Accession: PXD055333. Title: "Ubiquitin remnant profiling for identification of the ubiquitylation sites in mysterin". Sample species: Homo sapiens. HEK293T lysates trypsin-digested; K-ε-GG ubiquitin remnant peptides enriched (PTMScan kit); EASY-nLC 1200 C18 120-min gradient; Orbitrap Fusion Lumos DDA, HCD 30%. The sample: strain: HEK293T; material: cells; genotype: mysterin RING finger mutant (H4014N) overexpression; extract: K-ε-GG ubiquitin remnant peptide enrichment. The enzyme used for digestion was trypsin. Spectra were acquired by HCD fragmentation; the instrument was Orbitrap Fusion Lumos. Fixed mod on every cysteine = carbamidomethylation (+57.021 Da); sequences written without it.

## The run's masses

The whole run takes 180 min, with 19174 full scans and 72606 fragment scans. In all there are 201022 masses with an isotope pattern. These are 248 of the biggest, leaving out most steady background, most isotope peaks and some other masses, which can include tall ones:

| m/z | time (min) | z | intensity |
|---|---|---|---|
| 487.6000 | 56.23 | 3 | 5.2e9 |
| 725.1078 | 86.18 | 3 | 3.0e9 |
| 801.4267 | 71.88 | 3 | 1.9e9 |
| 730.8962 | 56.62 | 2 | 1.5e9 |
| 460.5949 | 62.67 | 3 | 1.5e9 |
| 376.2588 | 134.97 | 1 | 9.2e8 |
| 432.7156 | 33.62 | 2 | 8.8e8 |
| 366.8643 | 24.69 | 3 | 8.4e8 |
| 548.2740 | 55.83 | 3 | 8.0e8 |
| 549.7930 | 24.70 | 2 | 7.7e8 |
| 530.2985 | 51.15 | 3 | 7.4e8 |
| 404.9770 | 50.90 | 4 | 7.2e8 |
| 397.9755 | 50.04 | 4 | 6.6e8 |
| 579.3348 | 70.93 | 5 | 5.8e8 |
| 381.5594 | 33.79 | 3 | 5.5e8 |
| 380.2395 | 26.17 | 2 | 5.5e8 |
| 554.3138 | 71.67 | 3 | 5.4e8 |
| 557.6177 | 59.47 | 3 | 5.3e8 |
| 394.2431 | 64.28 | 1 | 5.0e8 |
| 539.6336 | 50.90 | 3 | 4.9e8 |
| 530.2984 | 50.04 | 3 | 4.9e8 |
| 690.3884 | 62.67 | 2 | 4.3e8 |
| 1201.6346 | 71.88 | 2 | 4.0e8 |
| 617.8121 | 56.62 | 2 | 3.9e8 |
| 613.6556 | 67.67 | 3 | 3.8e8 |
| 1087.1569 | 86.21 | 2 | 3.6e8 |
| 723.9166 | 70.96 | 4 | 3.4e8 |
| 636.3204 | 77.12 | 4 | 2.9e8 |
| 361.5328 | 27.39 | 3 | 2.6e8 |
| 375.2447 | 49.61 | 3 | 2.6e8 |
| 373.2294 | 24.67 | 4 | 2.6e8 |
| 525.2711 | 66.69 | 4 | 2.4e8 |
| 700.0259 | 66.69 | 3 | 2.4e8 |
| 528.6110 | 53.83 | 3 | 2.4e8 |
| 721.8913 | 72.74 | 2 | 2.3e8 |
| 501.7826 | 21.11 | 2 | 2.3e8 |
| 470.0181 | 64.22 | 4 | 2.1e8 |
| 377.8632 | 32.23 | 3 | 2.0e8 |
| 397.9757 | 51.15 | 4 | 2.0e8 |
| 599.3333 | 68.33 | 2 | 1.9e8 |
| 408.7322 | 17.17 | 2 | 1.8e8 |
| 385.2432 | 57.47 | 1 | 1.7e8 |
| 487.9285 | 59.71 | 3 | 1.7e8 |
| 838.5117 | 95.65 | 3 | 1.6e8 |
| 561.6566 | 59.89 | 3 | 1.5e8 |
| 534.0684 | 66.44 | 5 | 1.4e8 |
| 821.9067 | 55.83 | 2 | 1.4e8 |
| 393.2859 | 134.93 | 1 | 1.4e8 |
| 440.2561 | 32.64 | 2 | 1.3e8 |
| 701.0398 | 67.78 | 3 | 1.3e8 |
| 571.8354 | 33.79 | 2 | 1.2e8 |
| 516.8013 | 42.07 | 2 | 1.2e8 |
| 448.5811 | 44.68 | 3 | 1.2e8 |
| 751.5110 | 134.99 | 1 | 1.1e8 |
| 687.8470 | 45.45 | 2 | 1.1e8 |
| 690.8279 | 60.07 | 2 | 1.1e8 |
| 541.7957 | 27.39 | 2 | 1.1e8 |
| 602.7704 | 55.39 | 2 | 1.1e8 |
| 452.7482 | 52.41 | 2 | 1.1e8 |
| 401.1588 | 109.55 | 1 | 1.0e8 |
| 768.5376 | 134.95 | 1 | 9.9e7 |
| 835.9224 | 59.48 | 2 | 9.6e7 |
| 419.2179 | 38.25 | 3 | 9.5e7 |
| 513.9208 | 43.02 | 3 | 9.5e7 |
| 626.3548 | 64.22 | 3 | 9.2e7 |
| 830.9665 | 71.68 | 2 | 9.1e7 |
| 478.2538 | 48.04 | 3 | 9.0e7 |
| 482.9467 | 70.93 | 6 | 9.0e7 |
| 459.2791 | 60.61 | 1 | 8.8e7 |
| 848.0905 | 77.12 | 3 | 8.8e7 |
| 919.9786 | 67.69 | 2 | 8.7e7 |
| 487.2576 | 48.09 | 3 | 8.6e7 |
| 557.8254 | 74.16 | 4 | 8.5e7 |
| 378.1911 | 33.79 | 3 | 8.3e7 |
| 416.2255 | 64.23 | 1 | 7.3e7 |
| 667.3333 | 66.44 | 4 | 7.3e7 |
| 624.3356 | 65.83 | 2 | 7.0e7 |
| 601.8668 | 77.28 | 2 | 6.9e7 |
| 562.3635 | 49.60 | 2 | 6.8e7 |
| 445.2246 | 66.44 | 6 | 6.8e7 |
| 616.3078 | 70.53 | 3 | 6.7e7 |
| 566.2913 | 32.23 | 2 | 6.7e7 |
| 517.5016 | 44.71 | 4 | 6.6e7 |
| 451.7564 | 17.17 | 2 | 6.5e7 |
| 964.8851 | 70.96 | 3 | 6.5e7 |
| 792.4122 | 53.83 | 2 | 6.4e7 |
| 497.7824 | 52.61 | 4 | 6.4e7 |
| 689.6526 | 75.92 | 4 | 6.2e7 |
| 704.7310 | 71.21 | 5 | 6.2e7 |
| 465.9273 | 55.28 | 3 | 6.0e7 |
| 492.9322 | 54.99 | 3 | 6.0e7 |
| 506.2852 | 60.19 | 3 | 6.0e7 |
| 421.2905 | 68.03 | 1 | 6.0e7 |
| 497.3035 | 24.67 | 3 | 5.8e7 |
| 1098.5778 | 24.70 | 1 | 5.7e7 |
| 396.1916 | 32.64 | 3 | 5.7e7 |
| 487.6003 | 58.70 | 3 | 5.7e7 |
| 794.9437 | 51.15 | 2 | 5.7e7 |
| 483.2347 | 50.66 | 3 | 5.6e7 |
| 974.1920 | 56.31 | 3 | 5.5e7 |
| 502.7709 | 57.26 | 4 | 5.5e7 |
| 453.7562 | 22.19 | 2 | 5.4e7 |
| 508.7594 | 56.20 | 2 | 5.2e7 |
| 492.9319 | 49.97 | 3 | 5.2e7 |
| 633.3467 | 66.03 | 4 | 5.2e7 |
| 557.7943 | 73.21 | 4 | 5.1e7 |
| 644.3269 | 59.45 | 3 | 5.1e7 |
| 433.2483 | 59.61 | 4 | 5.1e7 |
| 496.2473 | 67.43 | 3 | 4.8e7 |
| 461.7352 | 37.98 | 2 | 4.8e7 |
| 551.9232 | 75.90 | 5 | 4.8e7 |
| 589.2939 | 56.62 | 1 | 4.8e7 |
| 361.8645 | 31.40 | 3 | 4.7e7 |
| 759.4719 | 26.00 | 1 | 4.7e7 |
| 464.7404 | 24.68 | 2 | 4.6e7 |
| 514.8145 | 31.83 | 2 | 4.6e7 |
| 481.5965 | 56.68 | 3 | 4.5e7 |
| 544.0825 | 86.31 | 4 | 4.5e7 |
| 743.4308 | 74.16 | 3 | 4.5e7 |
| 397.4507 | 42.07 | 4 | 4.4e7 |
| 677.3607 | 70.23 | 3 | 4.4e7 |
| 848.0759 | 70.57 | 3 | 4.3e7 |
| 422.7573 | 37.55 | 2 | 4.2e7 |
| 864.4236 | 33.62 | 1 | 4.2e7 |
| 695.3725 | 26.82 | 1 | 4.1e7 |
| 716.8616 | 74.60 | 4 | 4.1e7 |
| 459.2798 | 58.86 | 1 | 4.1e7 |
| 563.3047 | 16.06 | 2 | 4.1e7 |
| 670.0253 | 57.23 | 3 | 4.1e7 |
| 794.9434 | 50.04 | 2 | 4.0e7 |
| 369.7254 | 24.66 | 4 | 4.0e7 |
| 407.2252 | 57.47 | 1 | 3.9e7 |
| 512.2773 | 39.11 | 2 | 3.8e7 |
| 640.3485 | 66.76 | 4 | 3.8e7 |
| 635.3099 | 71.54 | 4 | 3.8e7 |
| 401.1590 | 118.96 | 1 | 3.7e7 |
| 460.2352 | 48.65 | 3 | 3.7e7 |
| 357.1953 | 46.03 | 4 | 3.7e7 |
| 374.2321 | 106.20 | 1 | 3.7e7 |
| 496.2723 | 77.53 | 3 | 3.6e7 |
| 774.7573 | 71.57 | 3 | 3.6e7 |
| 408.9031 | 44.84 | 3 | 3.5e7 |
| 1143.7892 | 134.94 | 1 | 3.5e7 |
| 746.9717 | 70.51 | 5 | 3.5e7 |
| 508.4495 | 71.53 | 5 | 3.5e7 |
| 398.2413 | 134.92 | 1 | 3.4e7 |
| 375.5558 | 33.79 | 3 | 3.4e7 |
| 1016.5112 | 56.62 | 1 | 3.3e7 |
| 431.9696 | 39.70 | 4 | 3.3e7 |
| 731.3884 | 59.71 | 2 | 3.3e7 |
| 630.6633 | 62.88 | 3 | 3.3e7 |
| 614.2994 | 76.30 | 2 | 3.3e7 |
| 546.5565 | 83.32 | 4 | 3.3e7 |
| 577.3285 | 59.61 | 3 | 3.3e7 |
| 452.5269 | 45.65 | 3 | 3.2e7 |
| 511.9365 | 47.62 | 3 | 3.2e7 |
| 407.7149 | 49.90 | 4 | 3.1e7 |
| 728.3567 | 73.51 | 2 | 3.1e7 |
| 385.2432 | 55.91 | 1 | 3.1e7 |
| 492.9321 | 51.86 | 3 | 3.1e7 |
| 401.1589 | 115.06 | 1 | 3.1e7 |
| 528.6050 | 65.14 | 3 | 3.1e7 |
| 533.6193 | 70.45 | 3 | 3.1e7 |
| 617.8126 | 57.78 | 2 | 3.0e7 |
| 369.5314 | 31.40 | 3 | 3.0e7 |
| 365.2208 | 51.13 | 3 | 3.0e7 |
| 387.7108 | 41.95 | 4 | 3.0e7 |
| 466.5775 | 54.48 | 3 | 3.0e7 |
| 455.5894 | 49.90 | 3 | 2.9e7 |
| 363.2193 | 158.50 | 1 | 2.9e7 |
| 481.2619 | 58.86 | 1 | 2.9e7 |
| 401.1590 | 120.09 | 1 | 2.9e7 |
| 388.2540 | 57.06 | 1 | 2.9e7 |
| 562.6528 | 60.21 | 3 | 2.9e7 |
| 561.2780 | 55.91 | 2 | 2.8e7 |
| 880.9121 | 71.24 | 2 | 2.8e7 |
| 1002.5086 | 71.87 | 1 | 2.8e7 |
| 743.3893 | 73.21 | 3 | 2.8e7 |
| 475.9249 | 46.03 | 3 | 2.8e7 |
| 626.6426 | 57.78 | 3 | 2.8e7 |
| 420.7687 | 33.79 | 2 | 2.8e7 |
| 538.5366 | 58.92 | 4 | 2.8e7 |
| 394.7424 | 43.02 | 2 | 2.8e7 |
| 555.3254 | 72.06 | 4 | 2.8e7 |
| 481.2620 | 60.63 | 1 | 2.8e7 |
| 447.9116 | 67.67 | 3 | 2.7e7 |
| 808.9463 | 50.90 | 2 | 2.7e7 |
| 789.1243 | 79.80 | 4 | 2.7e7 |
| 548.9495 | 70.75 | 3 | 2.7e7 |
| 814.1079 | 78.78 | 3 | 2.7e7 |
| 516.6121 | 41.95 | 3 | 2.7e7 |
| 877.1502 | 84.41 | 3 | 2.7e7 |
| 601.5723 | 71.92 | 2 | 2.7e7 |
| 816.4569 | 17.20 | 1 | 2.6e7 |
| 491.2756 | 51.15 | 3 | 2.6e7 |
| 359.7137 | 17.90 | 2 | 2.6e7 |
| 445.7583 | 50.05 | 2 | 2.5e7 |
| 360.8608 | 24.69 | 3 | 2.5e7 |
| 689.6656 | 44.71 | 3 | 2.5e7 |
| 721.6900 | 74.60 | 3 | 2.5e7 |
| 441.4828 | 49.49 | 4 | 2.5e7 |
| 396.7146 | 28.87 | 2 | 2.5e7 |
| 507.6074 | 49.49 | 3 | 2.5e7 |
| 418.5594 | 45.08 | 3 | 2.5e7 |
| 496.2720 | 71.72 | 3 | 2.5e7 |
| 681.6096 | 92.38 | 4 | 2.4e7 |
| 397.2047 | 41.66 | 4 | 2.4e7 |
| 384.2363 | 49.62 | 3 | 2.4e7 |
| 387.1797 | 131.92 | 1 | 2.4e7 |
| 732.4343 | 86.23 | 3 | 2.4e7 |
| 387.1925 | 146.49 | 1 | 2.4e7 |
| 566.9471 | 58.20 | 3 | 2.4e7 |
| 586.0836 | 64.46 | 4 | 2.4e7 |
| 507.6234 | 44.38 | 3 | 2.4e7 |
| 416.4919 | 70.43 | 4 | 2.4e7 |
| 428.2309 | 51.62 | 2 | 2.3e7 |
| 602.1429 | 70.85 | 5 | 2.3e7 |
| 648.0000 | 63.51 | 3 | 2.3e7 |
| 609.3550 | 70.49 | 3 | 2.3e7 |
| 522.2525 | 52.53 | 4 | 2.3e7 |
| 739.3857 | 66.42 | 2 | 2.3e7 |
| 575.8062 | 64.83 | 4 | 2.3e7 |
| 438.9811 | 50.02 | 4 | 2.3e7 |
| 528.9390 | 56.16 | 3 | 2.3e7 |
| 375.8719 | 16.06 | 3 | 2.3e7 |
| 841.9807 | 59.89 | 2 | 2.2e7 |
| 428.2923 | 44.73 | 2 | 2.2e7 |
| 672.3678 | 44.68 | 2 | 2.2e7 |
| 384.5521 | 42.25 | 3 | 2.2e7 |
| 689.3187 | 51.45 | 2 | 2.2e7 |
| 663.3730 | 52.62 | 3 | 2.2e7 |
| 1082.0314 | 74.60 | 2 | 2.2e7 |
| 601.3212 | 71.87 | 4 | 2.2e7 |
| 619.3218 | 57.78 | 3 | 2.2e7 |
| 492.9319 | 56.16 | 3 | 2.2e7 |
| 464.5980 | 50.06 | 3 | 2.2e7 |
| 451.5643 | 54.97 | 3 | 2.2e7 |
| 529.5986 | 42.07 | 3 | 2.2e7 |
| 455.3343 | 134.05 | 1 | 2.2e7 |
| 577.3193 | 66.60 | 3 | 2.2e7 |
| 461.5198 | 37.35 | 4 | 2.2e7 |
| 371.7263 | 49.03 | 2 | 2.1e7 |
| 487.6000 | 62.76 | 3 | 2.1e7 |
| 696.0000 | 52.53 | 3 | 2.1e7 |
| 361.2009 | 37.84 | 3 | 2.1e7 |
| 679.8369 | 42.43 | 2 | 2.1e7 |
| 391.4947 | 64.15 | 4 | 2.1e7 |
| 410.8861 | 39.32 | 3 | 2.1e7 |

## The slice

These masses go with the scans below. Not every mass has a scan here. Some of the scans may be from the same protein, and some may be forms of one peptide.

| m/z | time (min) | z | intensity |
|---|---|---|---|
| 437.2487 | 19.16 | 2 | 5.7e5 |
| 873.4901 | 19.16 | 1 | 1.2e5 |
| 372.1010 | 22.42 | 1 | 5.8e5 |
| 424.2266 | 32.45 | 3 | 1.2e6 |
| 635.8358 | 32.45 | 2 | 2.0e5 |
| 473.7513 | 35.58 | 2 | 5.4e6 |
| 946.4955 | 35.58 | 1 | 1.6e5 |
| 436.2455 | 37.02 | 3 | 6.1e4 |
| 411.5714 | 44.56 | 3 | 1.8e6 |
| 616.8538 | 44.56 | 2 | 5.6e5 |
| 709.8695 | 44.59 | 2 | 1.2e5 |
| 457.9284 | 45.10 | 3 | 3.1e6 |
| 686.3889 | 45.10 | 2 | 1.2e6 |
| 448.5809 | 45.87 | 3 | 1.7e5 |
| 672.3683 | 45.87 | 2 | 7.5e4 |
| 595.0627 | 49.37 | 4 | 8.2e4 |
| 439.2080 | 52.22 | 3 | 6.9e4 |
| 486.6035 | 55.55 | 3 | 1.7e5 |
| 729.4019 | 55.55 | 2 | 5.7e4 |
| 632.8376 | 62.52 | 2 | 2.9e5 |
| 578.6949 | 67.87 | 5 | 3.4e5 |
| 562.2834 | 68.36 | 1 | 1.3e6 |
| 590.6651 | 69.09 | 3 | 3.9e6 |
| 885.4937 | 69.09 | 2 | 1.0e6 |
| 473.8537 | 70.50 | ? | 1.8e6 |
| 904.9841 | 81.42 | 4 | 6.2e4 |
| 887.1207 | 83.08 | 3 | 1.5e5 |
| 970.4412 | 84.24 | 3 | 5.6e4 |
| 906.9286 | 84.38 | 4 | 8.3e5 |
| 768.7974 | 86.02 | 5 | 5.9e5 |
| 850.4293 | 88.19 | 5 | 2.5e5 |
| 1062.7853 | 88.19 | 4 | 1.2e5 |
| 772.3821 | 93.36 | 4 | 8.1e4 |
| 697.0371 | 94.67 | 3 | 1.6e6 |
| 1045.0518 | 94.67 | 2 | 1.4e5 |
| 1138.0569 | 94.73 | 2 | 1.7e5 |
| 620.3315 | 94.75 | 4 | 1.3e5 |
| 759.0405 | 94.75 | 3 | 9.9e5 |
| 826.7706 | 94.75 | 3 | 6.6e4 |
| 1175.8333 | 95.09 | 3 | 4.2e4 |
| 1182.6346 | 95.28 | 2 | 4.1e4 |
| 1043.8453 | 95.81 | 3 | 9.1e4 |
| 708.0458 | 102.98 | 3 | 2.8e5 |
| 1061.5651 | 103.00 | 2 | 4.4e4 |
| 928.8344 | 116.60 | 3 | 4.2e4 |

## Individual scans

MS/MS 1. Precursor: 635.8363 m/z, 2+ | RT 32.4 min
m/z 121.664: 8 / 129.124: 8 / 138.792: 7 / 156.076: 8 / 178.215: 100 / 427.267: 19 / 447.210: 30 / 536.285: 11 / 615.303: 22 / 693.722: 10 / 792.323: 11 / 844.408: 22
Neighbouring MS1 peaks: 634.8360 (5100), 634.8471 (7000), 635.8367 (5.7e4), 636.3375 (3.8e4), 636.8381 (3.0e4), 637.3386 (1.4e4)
Top hit: ALK(gg)ASAPAPGHH, highly likely, 90%
Protein: ATP synthase F(0) complex subunit j, mitochondrial (ATP5MJ, P56378)
Ions assigned: y4 = 447.210, y9 = 844.408, y6 = 615.303, b3 = 427.267, y1 = 156.076

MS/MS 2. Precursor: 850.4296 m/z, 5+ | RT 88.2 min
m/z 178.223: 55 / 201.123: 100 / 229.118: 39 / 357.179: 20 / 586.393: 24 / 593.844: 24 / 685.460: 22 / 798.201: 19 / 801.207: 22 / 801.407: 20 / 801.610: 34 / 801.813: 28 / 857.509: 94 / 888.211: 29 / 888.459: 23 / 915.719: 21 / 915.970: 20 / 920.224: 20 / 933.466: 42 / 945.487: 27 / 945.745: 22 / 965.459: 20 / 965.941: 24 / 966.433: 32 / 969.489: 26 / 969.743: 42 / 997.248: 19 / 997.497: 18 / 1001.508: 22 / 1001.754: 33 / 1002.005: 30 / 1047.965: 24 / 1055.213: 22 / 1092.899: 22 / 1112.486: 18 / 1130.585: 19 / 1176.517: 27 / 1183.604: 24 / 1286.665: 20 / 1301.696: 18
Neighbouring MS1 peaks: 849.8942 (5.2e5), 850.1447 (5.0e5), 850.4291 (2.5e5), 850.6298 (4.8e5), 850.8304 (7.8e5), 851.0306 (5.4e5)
Top hit: DIQNTQCLLNVEHLSAGCPHVTLQFADSK(gg)GDVGLGLVK, about even, 60%; else something unlisted, about even, 40%
Protein: Staphylococcal nuclease domain-containing protein 1 (SND1, Q7KZF4), if the peptide is right
Ions assigned: a2 = 201.123, y9 = 857.509, b2 = 229.118, y32 3+ = 1183.604, y11 2+ = 593.844, y6 = 586.393, y7 = 685.460, b3 = 357.179, y12 = 1301.696

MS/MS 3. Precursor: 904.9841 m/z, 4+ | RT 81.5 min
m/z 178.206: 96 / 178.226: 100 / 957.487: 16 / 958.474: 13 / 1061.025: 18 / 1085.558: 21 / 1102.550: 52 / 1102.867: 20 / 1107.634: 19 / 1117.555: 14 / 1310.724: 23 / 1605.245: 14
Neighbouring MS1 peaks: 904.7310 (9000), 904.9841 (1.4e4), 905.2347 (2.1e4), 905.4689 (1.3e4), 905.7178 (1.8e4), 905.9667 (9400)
Top hit: LAIKLPDDQIPK(gg)TNCNVAVINVGAPAAGMNAAVR at M+1, about even, 50%; else LAIK(gg)LPDDQIPKTNCNVAVINVGAPAAGMNAAVR at M+1, less likely, 5%; else something unlisted, about even, 45%
The site of the modification is ambiguous.
Protein: ATP-dependent 6-phosphofructokinase, platelet type (PFKP, Q01813), if the peptide is right
Ions assigned under the best match: y12 = 1085.558, b10 = 1107.634, y10 = 957.487

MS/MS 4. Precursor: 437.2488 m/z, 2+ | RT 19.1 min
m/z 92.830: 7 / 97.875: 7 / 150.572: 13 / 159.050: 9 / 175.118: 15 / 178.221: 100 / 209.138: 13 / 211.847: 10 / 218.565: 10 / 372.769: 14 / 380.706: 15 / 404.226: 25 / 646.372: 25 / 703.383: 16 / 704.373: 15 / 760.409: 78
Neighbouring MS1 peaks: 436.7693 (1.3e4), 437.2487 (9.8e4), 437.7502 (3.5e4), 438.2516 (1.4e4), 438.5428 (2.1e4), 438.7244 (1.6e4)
Top hit: IGGK(gg)GTAR, almost certain, 98%
Protein: Transcription factor BTF3 (BTF3, P20290) (or a close relative)
Ions assigned: y7 = 760.409, y4 = 404.226, y5 = 646.372, y6 = 703.383, y7 2+ = 380.706, y1 = 175.118

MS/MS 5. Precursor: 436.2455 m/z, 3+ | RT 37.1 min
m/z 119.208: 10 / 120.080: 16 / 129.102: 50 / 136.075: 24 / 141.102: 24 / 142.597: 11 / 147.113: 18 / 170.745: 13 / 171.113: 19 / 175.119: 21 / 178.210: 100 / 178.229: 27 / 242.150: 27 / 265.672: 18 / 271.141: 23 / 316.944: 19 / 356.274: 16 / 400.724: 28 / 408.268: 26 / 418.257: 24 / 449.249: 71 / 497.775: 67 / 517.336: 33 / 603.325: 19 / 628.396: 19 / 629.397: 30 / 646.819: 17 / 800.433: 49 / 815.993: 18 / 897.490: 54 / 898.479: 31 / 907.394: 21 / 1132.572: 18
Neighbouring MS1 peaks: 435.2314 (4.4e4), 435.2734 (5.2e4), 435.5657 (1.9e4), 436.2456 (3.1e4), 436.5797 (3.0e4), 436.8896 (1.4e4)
Top hit: LGAAPPPAK(gg)GSAR, almost certain, 99%
Protein: Vacuolar protein sorting-associated protein 18 homolog (VPS18, Q9P253)
Ions assigned: y8 2+ = 449.249, y9 2+ = 497.775, y8 = 897.490, y7 = 800.433, y7 2+ = 400.724, b3 = 242.150, y1 = 175.119, b2 = 171.113

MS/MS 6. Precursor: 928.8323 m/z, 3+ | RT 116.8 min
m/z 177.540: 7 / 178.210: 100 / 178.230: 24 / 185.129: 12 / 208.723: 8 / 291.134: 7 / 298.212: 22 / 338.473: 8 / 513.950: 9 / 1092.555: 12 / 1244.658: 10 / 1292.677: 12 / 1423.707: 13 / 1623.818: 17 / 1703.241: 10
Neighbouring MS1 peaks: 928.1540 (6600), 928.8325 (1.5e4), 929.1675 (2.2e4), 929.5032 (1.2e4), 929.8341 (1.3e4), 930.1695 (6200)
Top hit: ALLLPDYYLVTVMLSGIK(gg)CPTFR, highly likely, 90%
Protein: Staphylococcal nuclease domain-containing protein 1 (SND1, Q7KZF4)
Ions assigned: b3 = 298.212, y13 = 1623.818, y11 = 1423.707, b2 = 185.129, y8 = 1092.555, y10 = 1292.677

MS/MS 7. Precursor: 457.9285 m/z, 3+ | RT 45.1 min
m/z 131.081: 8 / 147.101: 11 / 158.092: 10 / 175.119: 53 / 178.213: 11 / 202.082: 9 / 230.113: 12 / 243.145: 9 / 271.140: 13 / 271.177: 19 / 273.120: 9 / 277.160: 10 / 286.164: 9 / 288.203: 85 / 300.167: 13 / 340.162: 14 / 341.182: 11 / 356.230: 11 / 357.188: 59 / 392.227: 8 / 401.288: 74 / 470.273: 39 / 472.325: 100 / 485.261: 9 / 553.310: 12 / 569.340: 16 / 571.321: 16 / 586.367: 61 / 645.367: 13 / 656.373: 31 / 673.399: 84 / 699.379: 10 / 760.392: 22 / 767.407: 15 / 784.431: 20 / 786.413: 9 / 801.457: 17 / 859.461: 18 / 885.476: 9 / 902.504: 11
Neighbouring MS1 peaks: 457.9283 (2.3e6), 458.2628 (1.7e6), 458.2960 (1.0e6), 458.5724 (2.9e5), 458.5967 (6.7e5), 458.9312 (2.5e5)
Top hit: NK(gg)ITQSNAILR, almost certain, 99%
Protein: Glutathione S-transferase Mu 3 (GSTM3, P21266)
Ions assigned: y4 = 472.325, y2 = 288.203, y6 = 673.399, y3 = 401.288, y5 = 586.367, b2 = 357.188, y1 = 175.119, b3 = 470.273, y6-NH3 = 656.373, y7-NH3 = 784.431, y2-NH3 = 271.177, y7 = 801.457, b4 = 571.321, y5-NH3 = 569.340, b2-NH3 = 340.162, b4-H2O = 553.310, internal TQ = 230.113, internal K(gg)I = 356.230, y8 = 902.504, b4-H2O 2+ = 277.160, y1-NH3 = 158.092, b5 = 699.379, internal SN = 202.082, internal SNA = 273.120, b6 = 786.413, y8-NH3 = 885.476, b4 2+ = 286.164, y7-H2O 2+ = 392.227

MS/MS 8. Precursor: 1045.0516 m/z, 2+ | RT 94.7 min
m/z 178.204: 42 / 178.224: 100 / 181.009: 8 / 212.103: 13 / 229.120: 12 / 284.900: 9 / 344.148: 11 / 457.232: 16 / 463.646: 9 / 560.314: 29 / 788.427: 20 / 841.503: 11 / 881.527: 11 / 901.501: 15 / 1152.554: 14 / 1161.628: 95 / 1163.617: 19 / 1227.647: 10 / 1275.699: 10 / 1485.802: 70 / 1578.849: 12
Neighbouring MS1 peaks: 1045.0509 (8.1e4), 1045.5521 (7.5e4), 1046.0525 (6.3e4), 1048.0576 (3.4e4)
Top hit: LDLDFPNLPYLLDGK(gg)NK, highly likely, 85%; else something unlisted, less likely, 15%
Protein: Glutathione S-transferase Mu 3 (GSTM3, P21266)
Ions assigned: y9 = 1161.628, y12 = 1485.802, y4 = 560.314, y6 = 788.427, b4 = 457.232, y7 = 901.501, internal PN = 212.103, b2 = 229.120, internal DLD = 344.148

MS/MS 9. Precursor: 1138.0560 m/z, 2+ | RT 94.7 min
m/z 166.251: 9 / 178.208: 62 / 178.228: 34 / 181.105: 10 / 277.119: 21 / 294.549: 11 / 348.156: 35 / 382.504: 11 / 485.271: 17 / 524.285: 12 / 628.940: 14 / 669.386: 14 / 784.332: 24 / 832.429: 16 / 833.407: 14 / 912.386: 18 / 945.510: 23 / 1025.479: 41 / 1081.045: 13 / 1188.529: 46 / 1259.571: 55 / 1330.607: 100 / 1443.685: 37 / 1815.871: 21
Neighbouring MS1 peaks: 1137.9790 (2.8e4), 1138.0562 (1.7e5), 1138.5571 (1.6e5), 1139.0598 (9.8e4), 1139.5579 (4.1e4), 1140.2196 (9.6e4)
Top hit: FEALEK(gg)IAAYLQSDQFCK, almost certain, 99%
Protein: Glutathione S-transferase Mu 3 (GSTM3, P21266)
Ions assigned: y11 = 1330.607, y10 = 1259.571, y9 = 1188.529, y8 = 1025.479, y12 = 1443.685, b3 = 348.156, y6 = 784.332, b7 = 945.510, b2 = 277.119, y7 = 912.386, internal LEK(gg) = 485.271, b6 = 832.429

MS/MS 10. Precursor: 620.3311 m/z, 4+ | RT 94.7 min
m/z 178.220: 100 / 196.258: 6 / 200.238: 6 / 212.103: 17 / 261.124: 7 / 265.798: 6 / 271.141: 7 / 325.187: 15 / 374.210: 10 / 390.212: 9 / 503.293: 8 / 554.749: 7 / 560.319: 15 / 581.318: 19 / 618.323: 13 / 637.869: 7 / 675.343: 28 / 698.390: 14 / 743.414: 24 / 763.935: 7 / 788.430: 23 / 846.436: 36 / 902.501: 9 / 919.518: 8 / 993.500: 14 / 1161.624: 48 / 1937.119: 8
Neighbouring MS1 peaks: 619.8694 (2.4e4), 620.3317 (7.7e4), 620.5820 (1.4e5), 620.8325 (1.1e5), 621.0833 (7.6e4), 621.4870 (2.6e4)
Against scan 8, the neutral mass is about 389.21 Da heavier. Shared peaks include that scan's y4, y6 and y9. Moved by the same mass: scan 8's b2 to 618.323 (b4 here), b4 to 846.436 (b6 here).
Top hit: FK(gg)LDLDFPNLPYLLDGK(gg)NK, highly likely, 85%; else something unlisted, less likely, 15%
Protein: Glutathione S-transferase Mu 3 (GSTM3, P21266)
Ions assigned: y9 = 1161.624, b6 = 846.436, y5 = 675.343, y12 2+ = 743.414, y6 = 788.430, y9 2+ = 581.318, internal PN = 212.103, y4 = 560.319, internal PNL = 325.187, b7 = 993.500, internal PNLPYL = 698.390, b4 = 618.323, internal LPY = 374.210, b14 2+ = 902.501, b2 = 390.212, b3 = 503.293, y10 2+ = 637.869, internal PY = 261.124

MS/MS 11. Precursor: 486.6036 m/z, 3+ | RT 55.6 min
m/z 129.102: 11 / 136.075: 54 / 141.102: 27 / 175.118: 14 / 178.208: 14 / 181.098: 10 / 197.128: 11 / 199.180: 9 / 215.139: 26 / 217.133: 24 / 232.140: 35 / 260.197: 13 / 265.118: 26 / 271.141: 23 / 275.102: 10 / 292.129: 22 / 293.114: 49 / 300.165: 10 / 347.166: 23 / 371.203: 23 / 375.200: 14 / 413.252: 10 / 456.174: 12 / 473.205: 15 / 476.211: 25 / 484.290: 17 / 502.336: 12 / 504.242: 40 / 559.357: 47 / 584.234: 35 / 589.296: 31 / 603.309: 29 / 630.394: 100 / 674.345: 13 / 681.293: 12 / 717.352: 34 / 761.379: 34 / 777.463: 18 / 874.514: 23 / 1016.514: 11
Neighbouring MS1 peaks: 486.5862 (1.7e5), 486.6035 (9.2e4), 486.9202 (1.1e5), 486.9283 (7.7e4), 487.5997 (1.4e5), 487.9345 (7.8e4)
Top hit: ELVLK(gg)SAVEAER, almost certain, 99%
Protein: Dolichyl-diphosphooligosaccharide--protein glycosyltransferase subunit 1 (RPN1, P04843)
Ions assigned: y4 = 504.242, y7 = 761.379, y5 = 603.309, a2 = 215.139, y3 = 375.200, y1 = 175.118, y6 = 674.345

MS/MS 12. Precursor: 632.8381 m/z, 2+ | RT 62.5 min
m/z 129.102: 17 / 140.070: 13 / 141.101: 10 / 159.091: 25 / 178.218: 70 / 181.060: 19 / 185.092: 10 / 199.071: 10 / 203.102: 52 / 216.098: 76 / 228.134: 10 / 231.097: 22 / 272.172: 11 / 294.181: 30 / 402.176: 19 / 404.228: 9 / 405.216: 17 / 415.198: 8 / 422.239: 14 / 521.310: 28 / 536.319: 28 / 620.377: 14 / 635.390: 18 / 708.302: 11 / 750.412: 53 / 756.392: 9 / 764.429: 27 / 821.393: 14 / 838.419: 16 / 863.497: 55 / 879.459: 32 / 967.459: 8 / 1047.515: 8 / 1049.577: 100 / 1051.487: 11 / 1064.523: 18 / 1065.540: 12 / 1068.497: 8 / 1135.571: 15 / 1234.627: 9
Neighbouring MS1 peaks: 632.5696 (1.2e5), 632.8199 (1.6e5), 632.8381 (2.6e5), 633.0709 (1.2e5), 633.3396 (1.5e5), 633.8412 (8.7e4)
Top hit: SQWLDVK(gg)FK, almost certain, 99%
Protein: Glutathione S-transferase Mu 3 (GSTM3, P21266)
Ions assigned: y7 = 1049.577, b2 = 216.098, y6 = 863.497, y5 = 750.412, y2 = 294.181, y3 = 536.319, imm(W) = 159.091, b3 = 402.176, y4 = 635.390, y1-H2O = 129.102, b2-NH3 = 199.071, internal WLD = 415.198

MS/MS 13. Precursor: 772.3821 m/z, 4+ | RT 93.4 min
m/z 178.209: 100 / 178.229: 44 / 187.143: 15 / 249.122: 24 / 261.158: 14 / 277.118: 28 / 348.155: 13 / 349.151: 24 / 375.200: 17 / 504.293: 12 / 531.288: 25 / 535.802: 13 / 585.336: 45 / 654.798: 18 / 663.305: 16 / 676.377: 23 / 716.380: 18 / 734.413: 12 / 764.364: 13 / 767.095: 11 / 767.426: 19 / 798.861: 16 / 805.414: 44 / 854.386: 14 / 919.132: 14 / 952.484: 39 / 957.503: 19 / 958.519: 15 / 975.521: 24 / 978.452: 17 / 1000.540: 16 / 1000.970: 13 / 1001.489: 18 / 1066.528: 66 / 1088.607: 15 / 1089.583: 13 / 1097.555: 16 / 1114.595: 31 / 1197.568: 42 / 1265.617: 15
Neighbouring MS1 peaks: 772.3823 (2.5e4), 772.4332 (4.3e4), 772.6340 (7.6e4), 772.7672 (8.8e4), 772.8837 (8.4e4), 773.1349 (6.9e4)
Top hit: FEALEK(gg)IAAYLQSDQFCK(gg)MPINNK, less likely, 35%; else something unlisted, more likely than not, 65%
Protein: Glutathione S-transferase Mu 3 (GSTM3, P21266), if the peptide is right
Ions assigned: y5 = 585.336, b2 = 277.118, a2 = 249.122, y6 = 716.380, y3 = 375.200, y7 = 958.519, y9 = 1265.617, y2 = 261.158, b3 = 348.155

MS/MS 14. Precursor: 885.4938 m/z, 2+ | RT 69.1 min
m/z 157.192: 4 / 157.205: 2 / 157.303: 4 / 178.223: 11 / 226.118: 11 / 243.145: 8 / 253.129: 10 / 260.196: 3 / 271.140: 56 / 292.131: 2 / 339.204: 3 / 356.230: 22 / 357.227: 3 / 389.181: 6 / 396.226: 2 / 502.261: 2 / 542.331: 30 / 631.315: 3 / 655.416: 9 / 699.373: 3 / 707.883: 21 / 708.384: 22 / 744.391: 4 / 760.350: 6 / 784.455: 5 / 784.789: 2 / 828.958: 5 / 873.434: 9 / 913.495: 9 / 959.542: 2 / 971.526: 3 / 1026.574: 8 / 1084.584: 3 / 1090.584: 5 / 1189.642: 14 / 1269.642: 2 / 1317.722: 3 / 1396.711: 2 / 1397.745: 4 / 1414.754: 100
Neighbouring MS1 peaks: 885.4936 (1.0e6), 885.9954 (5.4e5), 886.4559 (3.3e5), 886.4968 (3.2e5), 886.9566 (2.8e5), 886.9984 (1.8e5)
Top hit: LK(gg)PQYLEELPGQLK, almost certain, 99%
Protein: Glutathione S-transferase Mu 3 (GSTM3, P21266)
Ions assigned: y12 = 1414.754, y5 = 542.331, b2 = 356.230, y12 2+ isotope = 708.384, y12 2+ = 707.883, y10 = 1189.642, internal PQ = 226.118, y8 = 913.495, y6 = 655.416, y9 = 1026.574, internal PQY = 389.181, internal PQYLEE = 760.350, y7 = 784.455, y13 2+ = 828.958, b5 = 744.391, y12-NH3 = 1397.745, internal K(gg)PQY = 631.315, y12-NH3 2+ = 699.373, y2 = 260.196, b2-NH3 = 339.204, y11 = 1317.722, internal LPGQ = 396.226, internal PQYL = 502.261, internal QY = 292.131

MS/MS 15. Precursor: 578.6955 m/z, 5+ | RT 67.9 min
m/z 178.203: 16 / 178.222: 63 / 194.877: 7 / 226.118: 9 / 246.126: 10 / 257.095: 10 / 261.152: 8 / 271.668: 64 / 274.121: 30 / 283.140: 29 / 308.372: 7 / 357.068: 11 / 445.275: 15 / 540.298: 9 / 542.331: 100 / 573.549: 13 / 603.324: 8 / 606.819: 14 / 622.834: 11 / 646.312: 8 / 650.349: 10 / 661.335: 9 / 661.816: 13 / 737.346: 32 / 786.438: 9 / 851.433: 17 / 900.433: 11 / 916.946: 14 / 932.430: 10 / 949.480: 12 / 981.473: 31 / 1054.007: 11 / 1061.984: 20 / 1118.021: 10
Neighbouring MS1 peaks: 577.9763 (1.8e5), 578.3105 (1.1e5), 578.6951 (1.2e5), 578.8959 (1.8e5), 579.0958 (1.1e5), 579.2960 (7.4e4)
Top hit: LCYSSDHEK(gg)LKPQYLEELPGQLK, less likely, 35%; else LCYSSDHEKLK(gg)PQYLEELPGQLK, less likely, 20%; else something unlisted, about even, 45%
The site of the modification is ambiguous.
Protein: Glutathione S-transferase Mu 3 (GSTM3, P21266), if the peptide is right
Ions assigned under the best match: y5 = 542.331, y5 2+ = 271.668, b2 = 274.121, internal PGQ = 283.140, y4 = 445.275, b17 2+ = 1118.021, a2 = 246.126, b14 2+ = 932.430, y11-H2O 2+ = 650.349

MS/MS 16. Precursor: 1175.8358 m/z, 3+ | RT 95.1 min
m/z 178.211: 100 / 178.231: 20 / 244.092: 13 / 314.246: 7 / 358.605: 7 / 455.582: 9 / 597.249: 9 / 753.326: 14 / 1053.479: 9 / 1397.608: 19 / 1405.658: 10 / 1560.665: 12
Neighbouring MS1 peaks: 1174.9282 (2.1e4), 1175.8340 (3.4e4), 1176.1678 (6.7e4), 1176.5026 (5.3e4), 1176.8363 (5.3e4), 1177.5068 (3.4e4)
Top hit: NESCSENYTTDFIYQLYSEEGK(gg)GVFDCR, about even, 60%; else something unlisted, about even, 40%
Protein: ATP-dependent 6-phosphofructokinase, platelet type (PFKP, Q01813), if the peptide is right
Ions assigned: y11 = 1397.608, y6 = 753.326, b2 = 244.092, y12 = 1560.665, y4 = 597.249

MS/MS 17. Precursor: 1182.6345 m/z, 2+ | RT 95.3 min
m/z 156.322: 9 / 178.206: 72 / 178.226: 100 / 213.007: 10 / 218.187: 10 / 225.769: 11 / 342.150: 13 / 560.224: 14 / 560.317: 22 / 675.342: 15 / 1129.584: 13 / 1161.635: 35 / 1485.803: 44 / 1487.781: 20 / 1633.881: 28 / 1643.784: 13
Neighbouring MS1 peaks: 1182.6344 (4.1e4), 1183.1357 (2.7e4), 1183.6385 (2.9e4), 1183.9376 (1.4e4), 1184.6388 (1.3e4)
Top hit: FKLDLDFPNLPYLLDGK(gg)NK, less likely, 35%; else FKLDLDFPNLPYLLDGKNK(gg), less likely, 20%; else something unlisted, about even, 45%
The site of the modification is ambiguous.
Protein: Glutathione S-transferase Mu 3 (GSTM3, P21266), if the peptide is right
Ions assigned under the best match: y12 = 1485.803, y9 = 1161.635, y4 = 560.317, y5 = 675.342

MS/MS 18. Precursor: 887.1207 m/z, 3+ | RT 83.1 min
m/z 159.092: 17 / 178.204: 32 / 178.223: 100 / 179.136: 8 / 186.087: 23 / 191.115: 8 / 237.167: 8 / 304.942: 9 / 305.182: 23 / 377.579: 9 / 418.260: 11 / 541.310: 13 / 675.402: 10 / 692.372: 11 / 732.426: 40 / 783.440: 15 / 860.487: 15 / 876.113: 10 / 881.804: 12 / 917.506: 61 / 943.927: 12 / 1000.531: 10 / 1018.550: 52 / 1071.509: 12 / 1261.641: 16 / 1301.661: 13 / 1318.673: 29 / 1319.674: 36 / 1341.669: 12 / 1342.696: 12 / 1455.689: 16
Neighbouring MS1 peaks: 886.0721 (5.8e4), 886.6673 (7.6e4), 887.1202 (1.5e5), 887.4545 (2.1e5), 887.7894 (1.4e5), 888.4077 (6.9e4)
Top hit: GQIK(gg)EIGWTDVGGWTGQGGSILGTK, almost certain, 99%
Protein: ATP-dependent 6-phosphofructokinase, platelet type (PFKP, Q01813)
Ions assigned: y10 = 917.506, y11 = 1018.550, y8 = 732.426, y14 isotope = 1319.674, y14 = 1318.673, y3 = 305.182, b2 = 186.087, imm(W) = 159.092, y13 = 1261.641, b6 = 783.440, y9 = 860.487, b4 = 541.310, y24 2+ = 1301.661, b11 = 1341.669, y4 = 418.260, y7 = 675.402, y11-H2O = 1000.531

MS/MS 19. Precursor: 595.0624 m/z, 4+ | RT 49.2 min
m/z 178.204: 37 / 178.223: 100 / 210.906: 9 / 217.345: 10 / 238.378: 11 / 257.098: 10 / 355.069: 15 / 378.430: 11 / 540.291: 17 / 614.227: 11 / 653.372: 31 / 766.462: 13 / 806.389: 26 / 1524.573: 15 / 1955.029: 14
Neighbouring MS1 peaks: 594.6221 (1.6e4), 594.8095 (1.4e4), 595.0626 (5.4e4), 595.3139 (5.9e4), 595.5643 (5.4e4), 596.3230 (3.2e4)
Top hit: HFVDSHHQK(gg)PVNAIIEHVR, about even, 60%; else something unlisted, about even, 40%
Protein: Staphylococcal nuclease domain-containing protein 1 (SND1, Q7KZF4), if the peptide is right
Ions assigned: y5 = 653.372, b13 2+ = 806.389, y4 = 540.291, y6 = 766.462

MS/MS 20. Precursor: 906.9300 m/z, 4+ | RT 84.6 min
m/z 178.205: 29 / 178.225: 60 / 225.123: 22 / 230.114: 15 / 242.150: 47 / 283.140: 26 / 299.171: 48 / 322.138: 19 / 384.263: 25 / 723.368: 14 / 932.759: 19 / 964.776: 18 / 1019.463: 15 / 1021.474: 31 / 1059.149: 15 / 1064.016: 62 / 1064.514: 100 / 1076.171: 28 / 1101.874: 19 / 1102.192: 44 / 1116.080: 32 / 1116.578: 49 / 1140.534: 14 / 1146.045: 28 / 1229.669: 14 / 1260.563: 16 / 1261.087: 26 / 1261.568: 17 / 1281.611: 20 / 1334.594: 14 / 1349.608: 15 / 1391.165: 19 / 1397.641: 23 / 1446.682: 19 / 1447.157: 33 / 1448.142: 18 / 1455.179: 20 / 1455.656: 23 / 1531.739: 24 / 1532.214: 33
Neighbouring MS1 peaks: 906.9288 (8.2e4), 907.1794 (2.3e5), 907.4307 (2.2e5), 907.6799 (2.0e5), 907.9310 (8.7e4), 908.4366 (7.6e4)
Top hit: no confident match

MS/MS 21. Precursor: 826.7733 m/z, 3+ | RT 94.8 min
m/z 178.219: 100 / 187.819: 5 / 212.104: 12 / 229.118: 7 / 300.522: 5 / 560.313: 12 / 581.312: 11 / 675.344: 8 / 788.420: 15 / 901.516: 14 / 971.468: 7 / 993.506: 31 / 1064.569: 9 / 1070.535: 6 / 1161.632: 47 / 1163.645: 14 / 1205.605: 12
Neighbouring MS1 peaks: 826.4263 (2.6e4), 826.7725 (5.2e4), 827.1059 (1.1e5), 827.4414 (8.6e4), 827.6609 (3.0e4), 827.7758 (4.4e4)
Top hit: FK(gg)LDLDFPNLPYLLDGK(gg)NK, less likely, 35%; else something unlisted, more likely than not, 65%
Protein: Glutathione S-transferase Mu 3 (GSTM3, P21266), if the peptide is right
Ions assigned: y9 = 1161.632, b7 = 993.506, y6 = 788.420, y7 = 901.516, internal PN = 212.104, y4 = 560.313, y9 2+ = 581.312, y8 = 1064.569, y5 = 675.344, internal LD = 229.118

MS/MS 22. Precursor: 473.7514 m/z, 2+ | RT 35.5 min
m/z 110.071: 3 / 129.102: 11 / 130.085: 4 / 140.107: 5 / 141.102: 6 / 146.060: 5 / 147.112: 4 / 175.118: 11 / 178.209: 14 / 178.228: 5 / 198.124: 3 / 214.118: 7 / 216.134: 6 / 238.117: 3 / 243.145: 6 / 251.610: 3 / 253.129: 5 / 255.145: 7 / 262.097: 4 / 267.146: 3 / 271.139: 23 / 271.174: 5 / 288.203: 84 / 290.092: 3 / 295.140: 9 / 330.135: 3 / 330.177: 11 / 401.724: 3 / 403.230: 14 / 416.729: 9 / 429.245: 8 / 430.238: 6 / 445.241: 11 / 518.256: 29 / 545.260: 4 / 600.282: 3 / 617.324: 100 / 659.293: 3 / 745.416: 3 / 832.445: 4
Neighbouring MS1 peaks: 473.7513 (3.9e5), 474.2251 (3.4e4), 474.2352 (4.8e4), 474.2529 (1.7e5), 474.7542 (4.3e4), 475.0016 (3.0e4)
Top hit: SK(gg)VDDLR, almost certain, 99%
Protein: 26S proteasome regulatory subunit 4 (PSMC1, P62191)
Ions assigned: y5 = 617.324, y2 = 288.203, y4 = 518.256, y3 = 403.230, b2 = 330.177, y1 = 175.118, b3 = 429.245, y6 2+ = 430.238, y2-NH3 = 271.174, b5 = 659.293

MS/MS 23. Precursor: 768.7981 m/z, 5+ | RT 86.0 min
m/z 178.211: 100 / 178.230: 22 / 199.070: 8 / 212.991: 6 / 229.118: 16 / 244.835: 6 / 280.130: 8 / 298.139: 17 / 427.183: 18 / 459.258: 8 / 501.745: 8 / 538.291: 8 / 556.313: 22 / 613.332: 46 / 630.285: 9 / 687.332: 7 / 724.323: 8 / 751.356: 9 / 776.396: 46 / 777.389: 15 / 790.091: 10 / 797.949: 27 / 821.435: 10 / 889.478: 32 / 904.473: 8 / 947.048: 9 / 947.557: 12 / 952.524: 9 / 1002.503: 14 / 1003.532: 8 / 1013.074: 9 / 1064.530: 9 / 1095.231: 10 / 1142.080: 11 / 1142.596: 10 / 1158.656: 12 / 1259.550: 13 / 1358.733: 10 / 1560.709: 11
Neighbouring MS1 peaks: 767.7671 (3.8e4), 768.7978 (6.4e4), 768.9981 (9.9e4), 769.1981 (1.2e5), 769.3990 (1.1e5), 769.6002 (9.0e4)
Top hit: ESVELPLTHPEYYEEMGIKPPK(gg)GVILYGPPGTGK, about even, 60%; else something unlisted, about even, 40%
Protein: 26S proteasome regulatory subunit 4 (PSMC1, P62191), if the peptide is right
Ions assigned: y7 = 613.332, y8 = 776.396, y9 = 889.478, y15 2+ = 797.949, y6 = 556.313, b4-H2O = 427.183, b3-H2O = 298.139, internal VE = 229.118, y18 2+ isotope = 947.557, y12 = 1158.656, y18 2+ = 947.048, y5 = 459.258, b2-H2O = 199.070

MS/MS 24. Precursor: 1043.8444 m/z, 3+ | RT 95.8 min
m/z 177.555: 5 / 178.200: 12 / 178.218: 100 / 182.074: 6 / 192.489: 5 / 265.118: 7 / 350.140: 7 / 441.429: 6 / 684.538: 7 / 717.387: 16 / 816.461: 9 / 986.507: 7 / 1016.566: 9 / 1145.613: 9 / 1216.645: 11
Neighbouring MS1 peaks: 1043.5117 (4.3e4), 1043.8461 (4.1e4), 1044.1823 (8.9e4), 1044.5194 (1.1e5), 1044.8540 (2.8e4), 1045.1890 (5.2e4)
Top hit: EYGMIYLGK(gg)DTNGENIAESLVAEGLATR at M+1, about even, 50%; else EYGMIYLGK(gg)DTN(deam)GENIAESLVAEGLATR, less likely, 5%; else something unlisted, about even, 45%
Either deamidation, or the instrument picked a heavier isotope.
Protein: Staphylococcal nuclease domain-containing protein 1 (SND1, Q7KZF4), if the peptide is right
Ions assigned under the best match: y7 = 717.387, y12 = 1216.645, y8 = 816.461, y10 = 1016.566, y11 = 1145.613, b3 = 350.140, a2 = 265.118

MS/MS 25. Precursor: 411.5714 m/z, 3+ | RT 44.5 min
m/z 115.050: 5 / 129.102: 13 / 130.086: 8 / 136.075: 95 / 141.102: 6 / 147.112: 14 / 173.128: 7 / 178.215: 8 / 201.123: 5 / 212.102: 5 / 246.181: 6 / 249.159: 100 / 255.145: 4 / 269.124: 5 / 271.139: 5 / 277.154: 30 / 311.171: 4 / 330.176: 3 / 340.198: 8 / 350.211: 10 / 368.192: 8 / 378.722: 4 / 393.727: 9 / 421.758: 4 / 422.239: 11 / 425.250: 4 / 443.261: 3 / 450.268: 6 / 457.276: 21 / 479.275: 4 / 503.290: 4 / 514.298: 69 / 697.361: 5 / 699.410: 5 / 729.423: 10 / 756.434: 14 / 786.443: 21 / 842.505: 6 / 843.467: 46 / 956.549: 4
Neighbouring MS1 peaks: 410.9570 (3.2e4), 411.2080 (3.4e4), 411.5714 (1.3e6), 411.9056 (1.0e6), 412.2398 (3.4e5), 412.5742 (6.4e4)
Top hit: IYLSK(gg)GPNVK, almost certain, 99%
Protein: TRPM8 channel-associated factor 1 (TCAF1, Q9Y4C2)
Ions assigned: a2 = 249.159, imm(Y) = 136.075, y5 = 514.298, y7 = 843.467, b2 = 277.154, y4 = 457.276, y6 = 756.434, y1 = 147.112, y1-H2O = 129.102, y7 2+ = 422.239, internal GPNV = 368.192, y1-NH3 = 130.086, internal LS-CO = 173.128, y2 = 246.181, internal LS = 201.123, internal PN = 212.102, internal GPN = 269.124, internal LSK(gg)-H2O = 425.250, internal PNV = 311.171, y6 2+ = 378.722, y8 = 956.549, internal SK(gg) = 330.176, internal LSK(gg) = 443.261

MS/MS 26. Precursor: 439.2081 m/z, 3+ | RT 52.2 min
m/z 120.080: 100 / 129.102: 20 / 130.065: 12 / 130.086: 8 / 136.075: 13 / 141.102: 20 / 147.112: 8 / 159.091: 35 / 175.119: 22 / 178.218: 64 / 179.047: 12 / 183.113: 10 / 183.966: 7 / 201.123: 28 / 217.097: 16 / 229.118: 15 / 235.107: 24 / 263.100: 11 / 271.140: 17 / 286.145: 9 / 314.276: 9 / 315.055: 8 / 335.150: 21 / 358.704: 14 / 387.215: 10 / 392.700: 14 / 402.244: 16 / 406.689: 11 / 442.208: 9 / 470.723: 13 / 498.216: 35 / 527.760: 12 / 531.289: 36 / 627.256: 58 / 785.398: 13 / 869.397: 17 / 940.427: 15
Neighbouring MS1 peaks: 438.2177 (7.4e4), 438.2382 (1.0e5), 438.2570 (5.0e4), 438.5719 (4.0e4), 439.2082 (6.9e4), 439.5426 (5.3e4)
Top hit: FDLAK(gg)EYCR, almost certain, 99%
Protein: Vacuolar protein sorting-associated protein 18 homolog (VPS18, Q9P253)
Ions assigned: imm(F) = 120.080, y4 = 627.256, y3 = 498.216, internal DL-CO = 201.123, a2 = 235.107, y1 = 175.119, y2 = 335.150, y5 = 869.397, internal DL = 229.118, y6 = 940.427, imm(Y) = 136.075, y6 2+ = 470.723, b2 = 263.100

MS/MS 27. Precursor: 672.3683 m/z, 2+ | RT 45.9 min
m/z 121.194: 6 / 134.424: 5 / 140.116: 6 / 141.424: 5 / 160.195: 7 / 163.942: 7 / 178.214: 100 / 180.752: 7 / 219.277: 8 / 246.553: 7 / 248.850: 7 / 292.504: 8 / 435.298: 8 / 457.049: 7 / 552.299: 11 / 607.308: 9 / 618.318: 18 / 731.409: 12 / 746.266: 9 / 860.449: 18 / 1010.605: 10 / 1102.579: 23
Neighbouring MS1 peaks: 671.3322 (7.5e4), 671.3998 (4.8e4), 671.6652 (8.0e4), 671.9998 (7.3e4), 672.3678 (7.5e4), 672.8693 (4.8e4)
Top hit: IQK(gg)ELSDLQR, highly likely, 90%
Protein: Ubiquitin-conjugating enzyme E2 D1 (UBE2D1, P51668)
Ions assigned: y8 = 1102.579, y7 = 860.449, y5 = 618.318, y6 = 731.409, y9-NH3 2+ = 607.308

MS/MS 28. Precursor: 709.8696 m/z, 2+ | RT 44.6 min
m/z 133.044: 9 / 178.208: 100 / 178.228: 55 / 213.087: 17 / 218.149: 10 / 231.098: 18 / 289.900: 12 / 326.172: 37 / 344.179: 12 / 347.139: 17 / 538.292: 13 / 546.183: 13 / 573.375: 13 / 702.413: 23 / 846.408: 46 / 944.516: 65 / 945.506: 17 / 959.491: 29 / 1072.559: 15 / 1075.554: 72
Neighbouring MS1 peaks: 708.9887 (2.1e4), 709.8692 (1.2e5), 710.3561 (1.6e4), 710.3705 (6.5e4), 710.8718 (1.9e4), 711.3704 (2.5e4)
Top hit: ETIMNQEK(gg)LAK, almost certain, 98%
Protein: Transcription factor BTF3 (BTF3, P20290)
Ions assigned: y8 = 1075.554, y7 = 944.516, b3-H2O = 326.172, y5 = 702.413, b2 = 231.098, b2-H2O = 213.087, y4 = 573.375, b3 = 344.179, y2 = 218.149

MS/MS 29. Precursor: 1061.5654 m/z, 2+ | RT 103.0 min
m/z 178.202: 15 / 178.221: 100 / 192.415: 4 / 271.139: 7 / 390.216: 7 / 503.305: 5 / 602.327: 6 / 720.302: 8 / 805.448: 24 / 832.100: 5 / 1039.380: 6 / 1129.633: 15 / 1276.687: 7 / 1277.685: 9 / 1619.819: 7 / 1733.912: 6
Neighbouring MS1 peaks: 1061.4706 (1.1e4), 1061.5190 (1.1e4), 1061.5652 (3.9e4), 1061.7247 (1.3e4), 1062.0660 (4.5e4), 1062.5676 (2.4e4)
Relative to scan 10, this peptide measures about 356.18 Da lighter. The peaks in common include scan 10's b2 and b3. Moved by the same mass: scan 10's y9 to 805.448 (y7 here).
Top hit: FK(gg)LDLDFPNLPYLLDGK, highly likely, 90%
Protein: Glutathione S-transferase Mu 3 (GSTM3, P21266)
Ions assigned: y7 = 805.448, y10 = 1129.633, y11 isotope = 1277.685, y11 = 1276.687, b2 = 390.216, y14 = 1619.819, b3 = 503.305

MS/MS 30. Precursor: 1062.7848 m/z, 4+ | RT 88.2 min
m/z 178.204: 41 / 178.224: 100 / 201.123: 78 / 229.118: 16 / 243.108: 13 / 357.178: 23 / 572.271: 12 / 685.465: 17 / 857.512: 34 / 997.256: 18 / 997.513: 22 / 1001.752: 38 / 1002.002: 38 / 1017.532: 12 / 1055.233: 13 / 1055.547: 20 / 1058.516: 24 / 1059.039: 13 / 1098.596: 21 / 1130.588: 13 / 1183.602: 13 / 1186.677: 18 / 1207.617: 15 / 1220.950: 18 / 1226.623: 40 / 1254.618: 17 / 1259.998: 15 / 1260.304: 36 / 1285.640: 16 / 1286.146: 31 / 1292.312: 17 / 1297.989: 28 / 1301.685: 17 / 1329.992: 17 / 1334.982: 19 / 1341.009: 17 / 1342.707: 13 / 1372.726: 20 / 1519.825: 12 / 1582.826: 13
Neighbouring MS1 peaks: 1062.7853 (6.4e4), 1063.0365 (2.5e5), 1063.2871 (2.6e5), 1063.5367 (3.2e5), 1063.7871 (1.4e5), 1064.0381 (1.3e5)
Top hit: DIQNTQCLLNVEHLSAGCPHVTLQFADSK(gg)GDVGLGLVK, highly likely, 90%
Protein: Staphylococcal nuclease domain-containing protein 1 (SND1, Q7KZF4)
Ions assigned: a2 = 201.123, y9 = 857.512, y24 2+ isotope = 1286.146, y35 3+ = 1297.989, prec-NH3 4+ = 1058.516, b3 = 357.178, y13 = 1372.726, b36 3+ = 1334.982, y11 = 1186.677, y7 = 685.465, y12 = 1301.685, b2 = 229.118, y24 2+ = 1285.640, y34 3+ = 1259.998, y32 3+ = 1183.602, b5 = 572.271, y14 = 1519.825

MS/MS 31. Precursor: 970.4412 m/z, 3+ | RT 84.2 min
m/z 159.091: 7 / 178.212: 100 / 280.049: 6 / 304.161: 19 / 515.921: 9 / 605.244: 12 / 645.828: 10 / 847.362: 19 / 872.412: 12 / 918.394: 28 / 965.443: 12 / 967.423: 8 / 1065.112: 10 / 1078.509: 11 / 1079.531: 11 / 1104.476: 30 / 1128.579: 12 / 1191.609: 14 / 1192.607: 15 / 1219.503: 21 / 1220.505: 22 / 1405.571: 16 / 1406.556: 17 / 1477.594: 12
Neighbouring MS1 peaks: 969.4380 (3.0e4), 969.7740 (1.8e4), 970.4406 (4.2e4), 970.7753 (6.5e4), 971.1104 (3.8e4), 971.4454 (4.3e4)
Top hit: FMK(gg)CGGGLLIGGQAWDWANQGEDER, highly likely, 90%
Protein: TRPM8 channel-associated factor 1 (TCAF1, Q9Y4C2)
Ions assigned: y9 = 1104.476, y8 = 918.394, y10 isotope = 1220.505, y10 = 1219.503, y2 = 304.161, y7 = 847.362, y11 = 1405.571, b10 isotope = 1192.607, b10 = 1191.609, b8 = 965.443, y5 = 605.244, b9 = 1078.509, imm(W) = 159.091

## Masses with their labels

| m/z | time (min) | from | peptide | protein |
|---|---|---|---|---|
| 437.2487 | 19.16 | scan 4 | IGGK(gg)GTAR | BTF3 (or a close relative) |
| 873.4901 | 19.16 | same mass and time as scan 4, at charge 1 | IGGK(gg)GTAR | BTF3 (or a close relative) |
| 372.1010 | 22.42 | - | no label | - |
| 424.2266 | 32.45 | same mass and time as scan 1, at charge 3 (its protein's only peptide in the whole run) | ALK(gg)ASAPAPGHH | ATP5MJ (rests on one peptide) |
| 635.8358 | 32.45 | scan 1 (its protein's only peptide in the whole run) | ALK(gg)ASAPAPGHH | ATP5MJ (rests on one peptide) |
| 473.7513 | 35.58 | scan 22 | SK(gg)VDDLR | PSMC1 |
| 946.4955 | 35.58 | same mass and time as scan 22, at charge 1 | SK(gg)VDDLR | PSMC1 |
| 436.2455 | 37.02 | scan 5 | LGAAPPPAK(gg)GSAR | VPS18 |
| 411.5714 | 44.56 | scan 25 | IYLSK(gg)GPNVK | TCAF1 |
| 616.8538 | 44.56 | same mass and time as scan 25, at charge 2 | IYLSK(gg)GPNVK | TCAF1 |
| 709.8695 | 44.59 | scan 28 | ETIMNQEK(gg)LAK | BTF3 |
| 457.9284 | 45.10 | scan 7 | NK(gg)ITQSNAILR | GSTM3 |
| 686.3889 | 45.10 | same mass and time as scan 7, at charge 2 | NK(gg)ITQSNAILR | GSTM3 |
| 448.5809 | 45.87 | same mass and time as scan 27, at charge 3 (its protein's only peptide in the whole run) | IQK(gg)ELSDLQR | UBE2D1 (rests on one peptide) |
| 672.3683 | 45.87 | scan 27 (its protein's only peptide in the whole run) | IQK(gg)ELSDLQR | UBE2D1 (rests on one peptide) |
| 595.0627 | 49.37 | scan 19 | HFVDSHHQK(gg)PVNAIIEHVR (uncertain) | SND1, if the peptide is right |
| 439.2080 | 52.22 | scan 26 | FDLAK(gg)EYCR | VPS18 |
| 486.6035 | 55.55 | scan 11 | ELVLK(gg)SAVEAER | RPN1 |
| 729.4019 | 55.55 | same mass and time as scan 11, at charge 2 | ELVLK(gg)SAVEAER | RPN1 |
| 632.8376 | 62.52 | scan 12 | SQWLDVK(gg)FK | GSTM3 |
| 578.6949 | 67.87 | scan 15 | LCYSSDHEK(gg)LKPQYLEELPGQLK (only a guess) | GSTM3, if the peptide is right |
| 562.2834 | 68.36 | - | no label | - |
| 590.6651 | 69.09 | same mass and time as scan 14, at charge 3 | LK(gg)PQYLEELPGQLK | GSTM3 |
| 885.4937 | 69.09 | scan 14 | LK(gg)PQYLEELPGQLK | GSTM3 |
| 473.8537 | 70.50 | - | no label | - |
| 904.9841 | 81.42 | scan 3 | LAIKLPDDQIPK(gg)TNCNVAVINVGAPAAGMNAAVR at M+1 (uncertain) | PFKP, if the peptide is right |
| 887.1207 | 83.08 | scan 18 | GQIK(gg)EIGWTDVGGWTGQGGSILGTK | PFKP |
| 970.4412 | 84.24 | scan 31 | FMK(gg)CGGGLLIGGQAWDWANQGEDER | TCAF1 |
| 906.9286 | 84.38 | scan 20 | no label | - |
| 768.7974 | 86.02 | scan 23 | ESVELPLTHPEYYEEMGIKPPK(gg)GVILYGPPGTGK (uncertain) | PSMC1, if the peptide is right |
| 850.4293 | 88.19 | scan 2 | DIQNTQCLLNVEHLSAGCPHVTLQFADSK(gg)GDVGLGLVK (uncertain) | SND1, if the peptide is right |
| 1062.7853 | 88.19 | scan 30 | DIQNTQCLLNVEHLSAGCPHVTLQFADSK(gg)GDVGLGLVK | SND1 |
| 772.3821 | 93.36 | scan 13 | FEALEK(gg)IAAYLQSDQFCK(gg)MPINNK (only a guess) | GSTM3, if the peptide is right |
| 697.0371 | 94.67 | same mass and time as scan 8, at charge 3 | LDLDFPNLPYLLDGK(gg)NK | GSTM3 |
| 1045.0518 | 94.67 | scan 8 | LDLDFPNLPYLLDGK(gg)NK | GSTM3 |
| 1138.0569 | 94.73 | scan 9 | FEALEK(gg)IAAYLQSDQFCK | GSTM3 |
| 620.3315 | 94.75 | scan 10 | FK(gg)LDLDFPNLPYLLDGK(gg)NK | GSTM3 |
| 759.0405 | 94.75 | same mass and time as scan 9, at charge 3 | FEALEK(gg)IAAYLQSDQFCK | GSTM3 |
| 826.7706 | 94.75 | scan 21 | FK(gg)LDLDFPNLPYLLDGK(gg)NK (only a guess) | GSTM3, if the peptide is right |
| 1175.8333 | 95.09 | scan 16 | NESCSENYTTDFIYQLYSEEGK(gg)GVFDCR (uncertain) | PFKP, if the peptide is right |
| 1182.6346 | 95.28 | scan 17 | FKLDLDFPNLPYLLDGK(gg)NK (only a guess) | GSTM3, if the peptide is right |
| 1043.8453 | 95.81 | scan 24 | EYGMIYLGK(gg)DTNGENIAESLVAEGLATR at M+1 (uncertain) | SND1, if the peptide is right |
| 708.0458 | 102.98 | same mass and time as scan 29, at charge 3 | FK(gg)LDLDFPNLPYLLDGK | GSTM3 |
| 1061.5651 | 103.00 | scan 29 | FK(gg)LDLDFPNLPYLLDGK | GSTM3 |
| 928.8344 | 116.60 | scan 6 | ALLLPDYYLVTVMLSGIK(gg)CPTFR | SND1 |

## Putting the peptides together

- Scans 4 and 28: 2 peptides of Transcription factor BTF3 (BTF3, P20290). These scans cover residues 47-57 and 64-71 of its 206 residues. 1 of the peptides could also come from a close relative.
- Scans 5 and 26: 2 peptides of Vacuolar protein sorting-associated protein 18 homolog (VPS18, Q9P253). These scans cover residues 408-416 and 902-914 of its 973 residues.
- Scans 6 and 30: 2 peptides of Staphylococcal nuclease domain-containing protein 1 (SND1, Q7KZF4). These scans cover residues 210-232 and 820-857 of its 910 residues. Scans 2, 19 and 24 may belong here too.
- Scans 7, 8, 9, 10, 12, 14 and 29: 7 peptides of Glutathione S-transferase Mu 3 (GSTM3, P21266). These scans cover residues 48-82, 127-140 and 192-209 of its 225 residues. Scans 13, 15, 17 and 21 may belong here too.
- Scans 25 and 31: 2 peptides of TRPM8 channel-associated factor 1 (TCAF1, Q9Y4C2). These scans cover residues 141-165 and 813-822 of its 921 residues.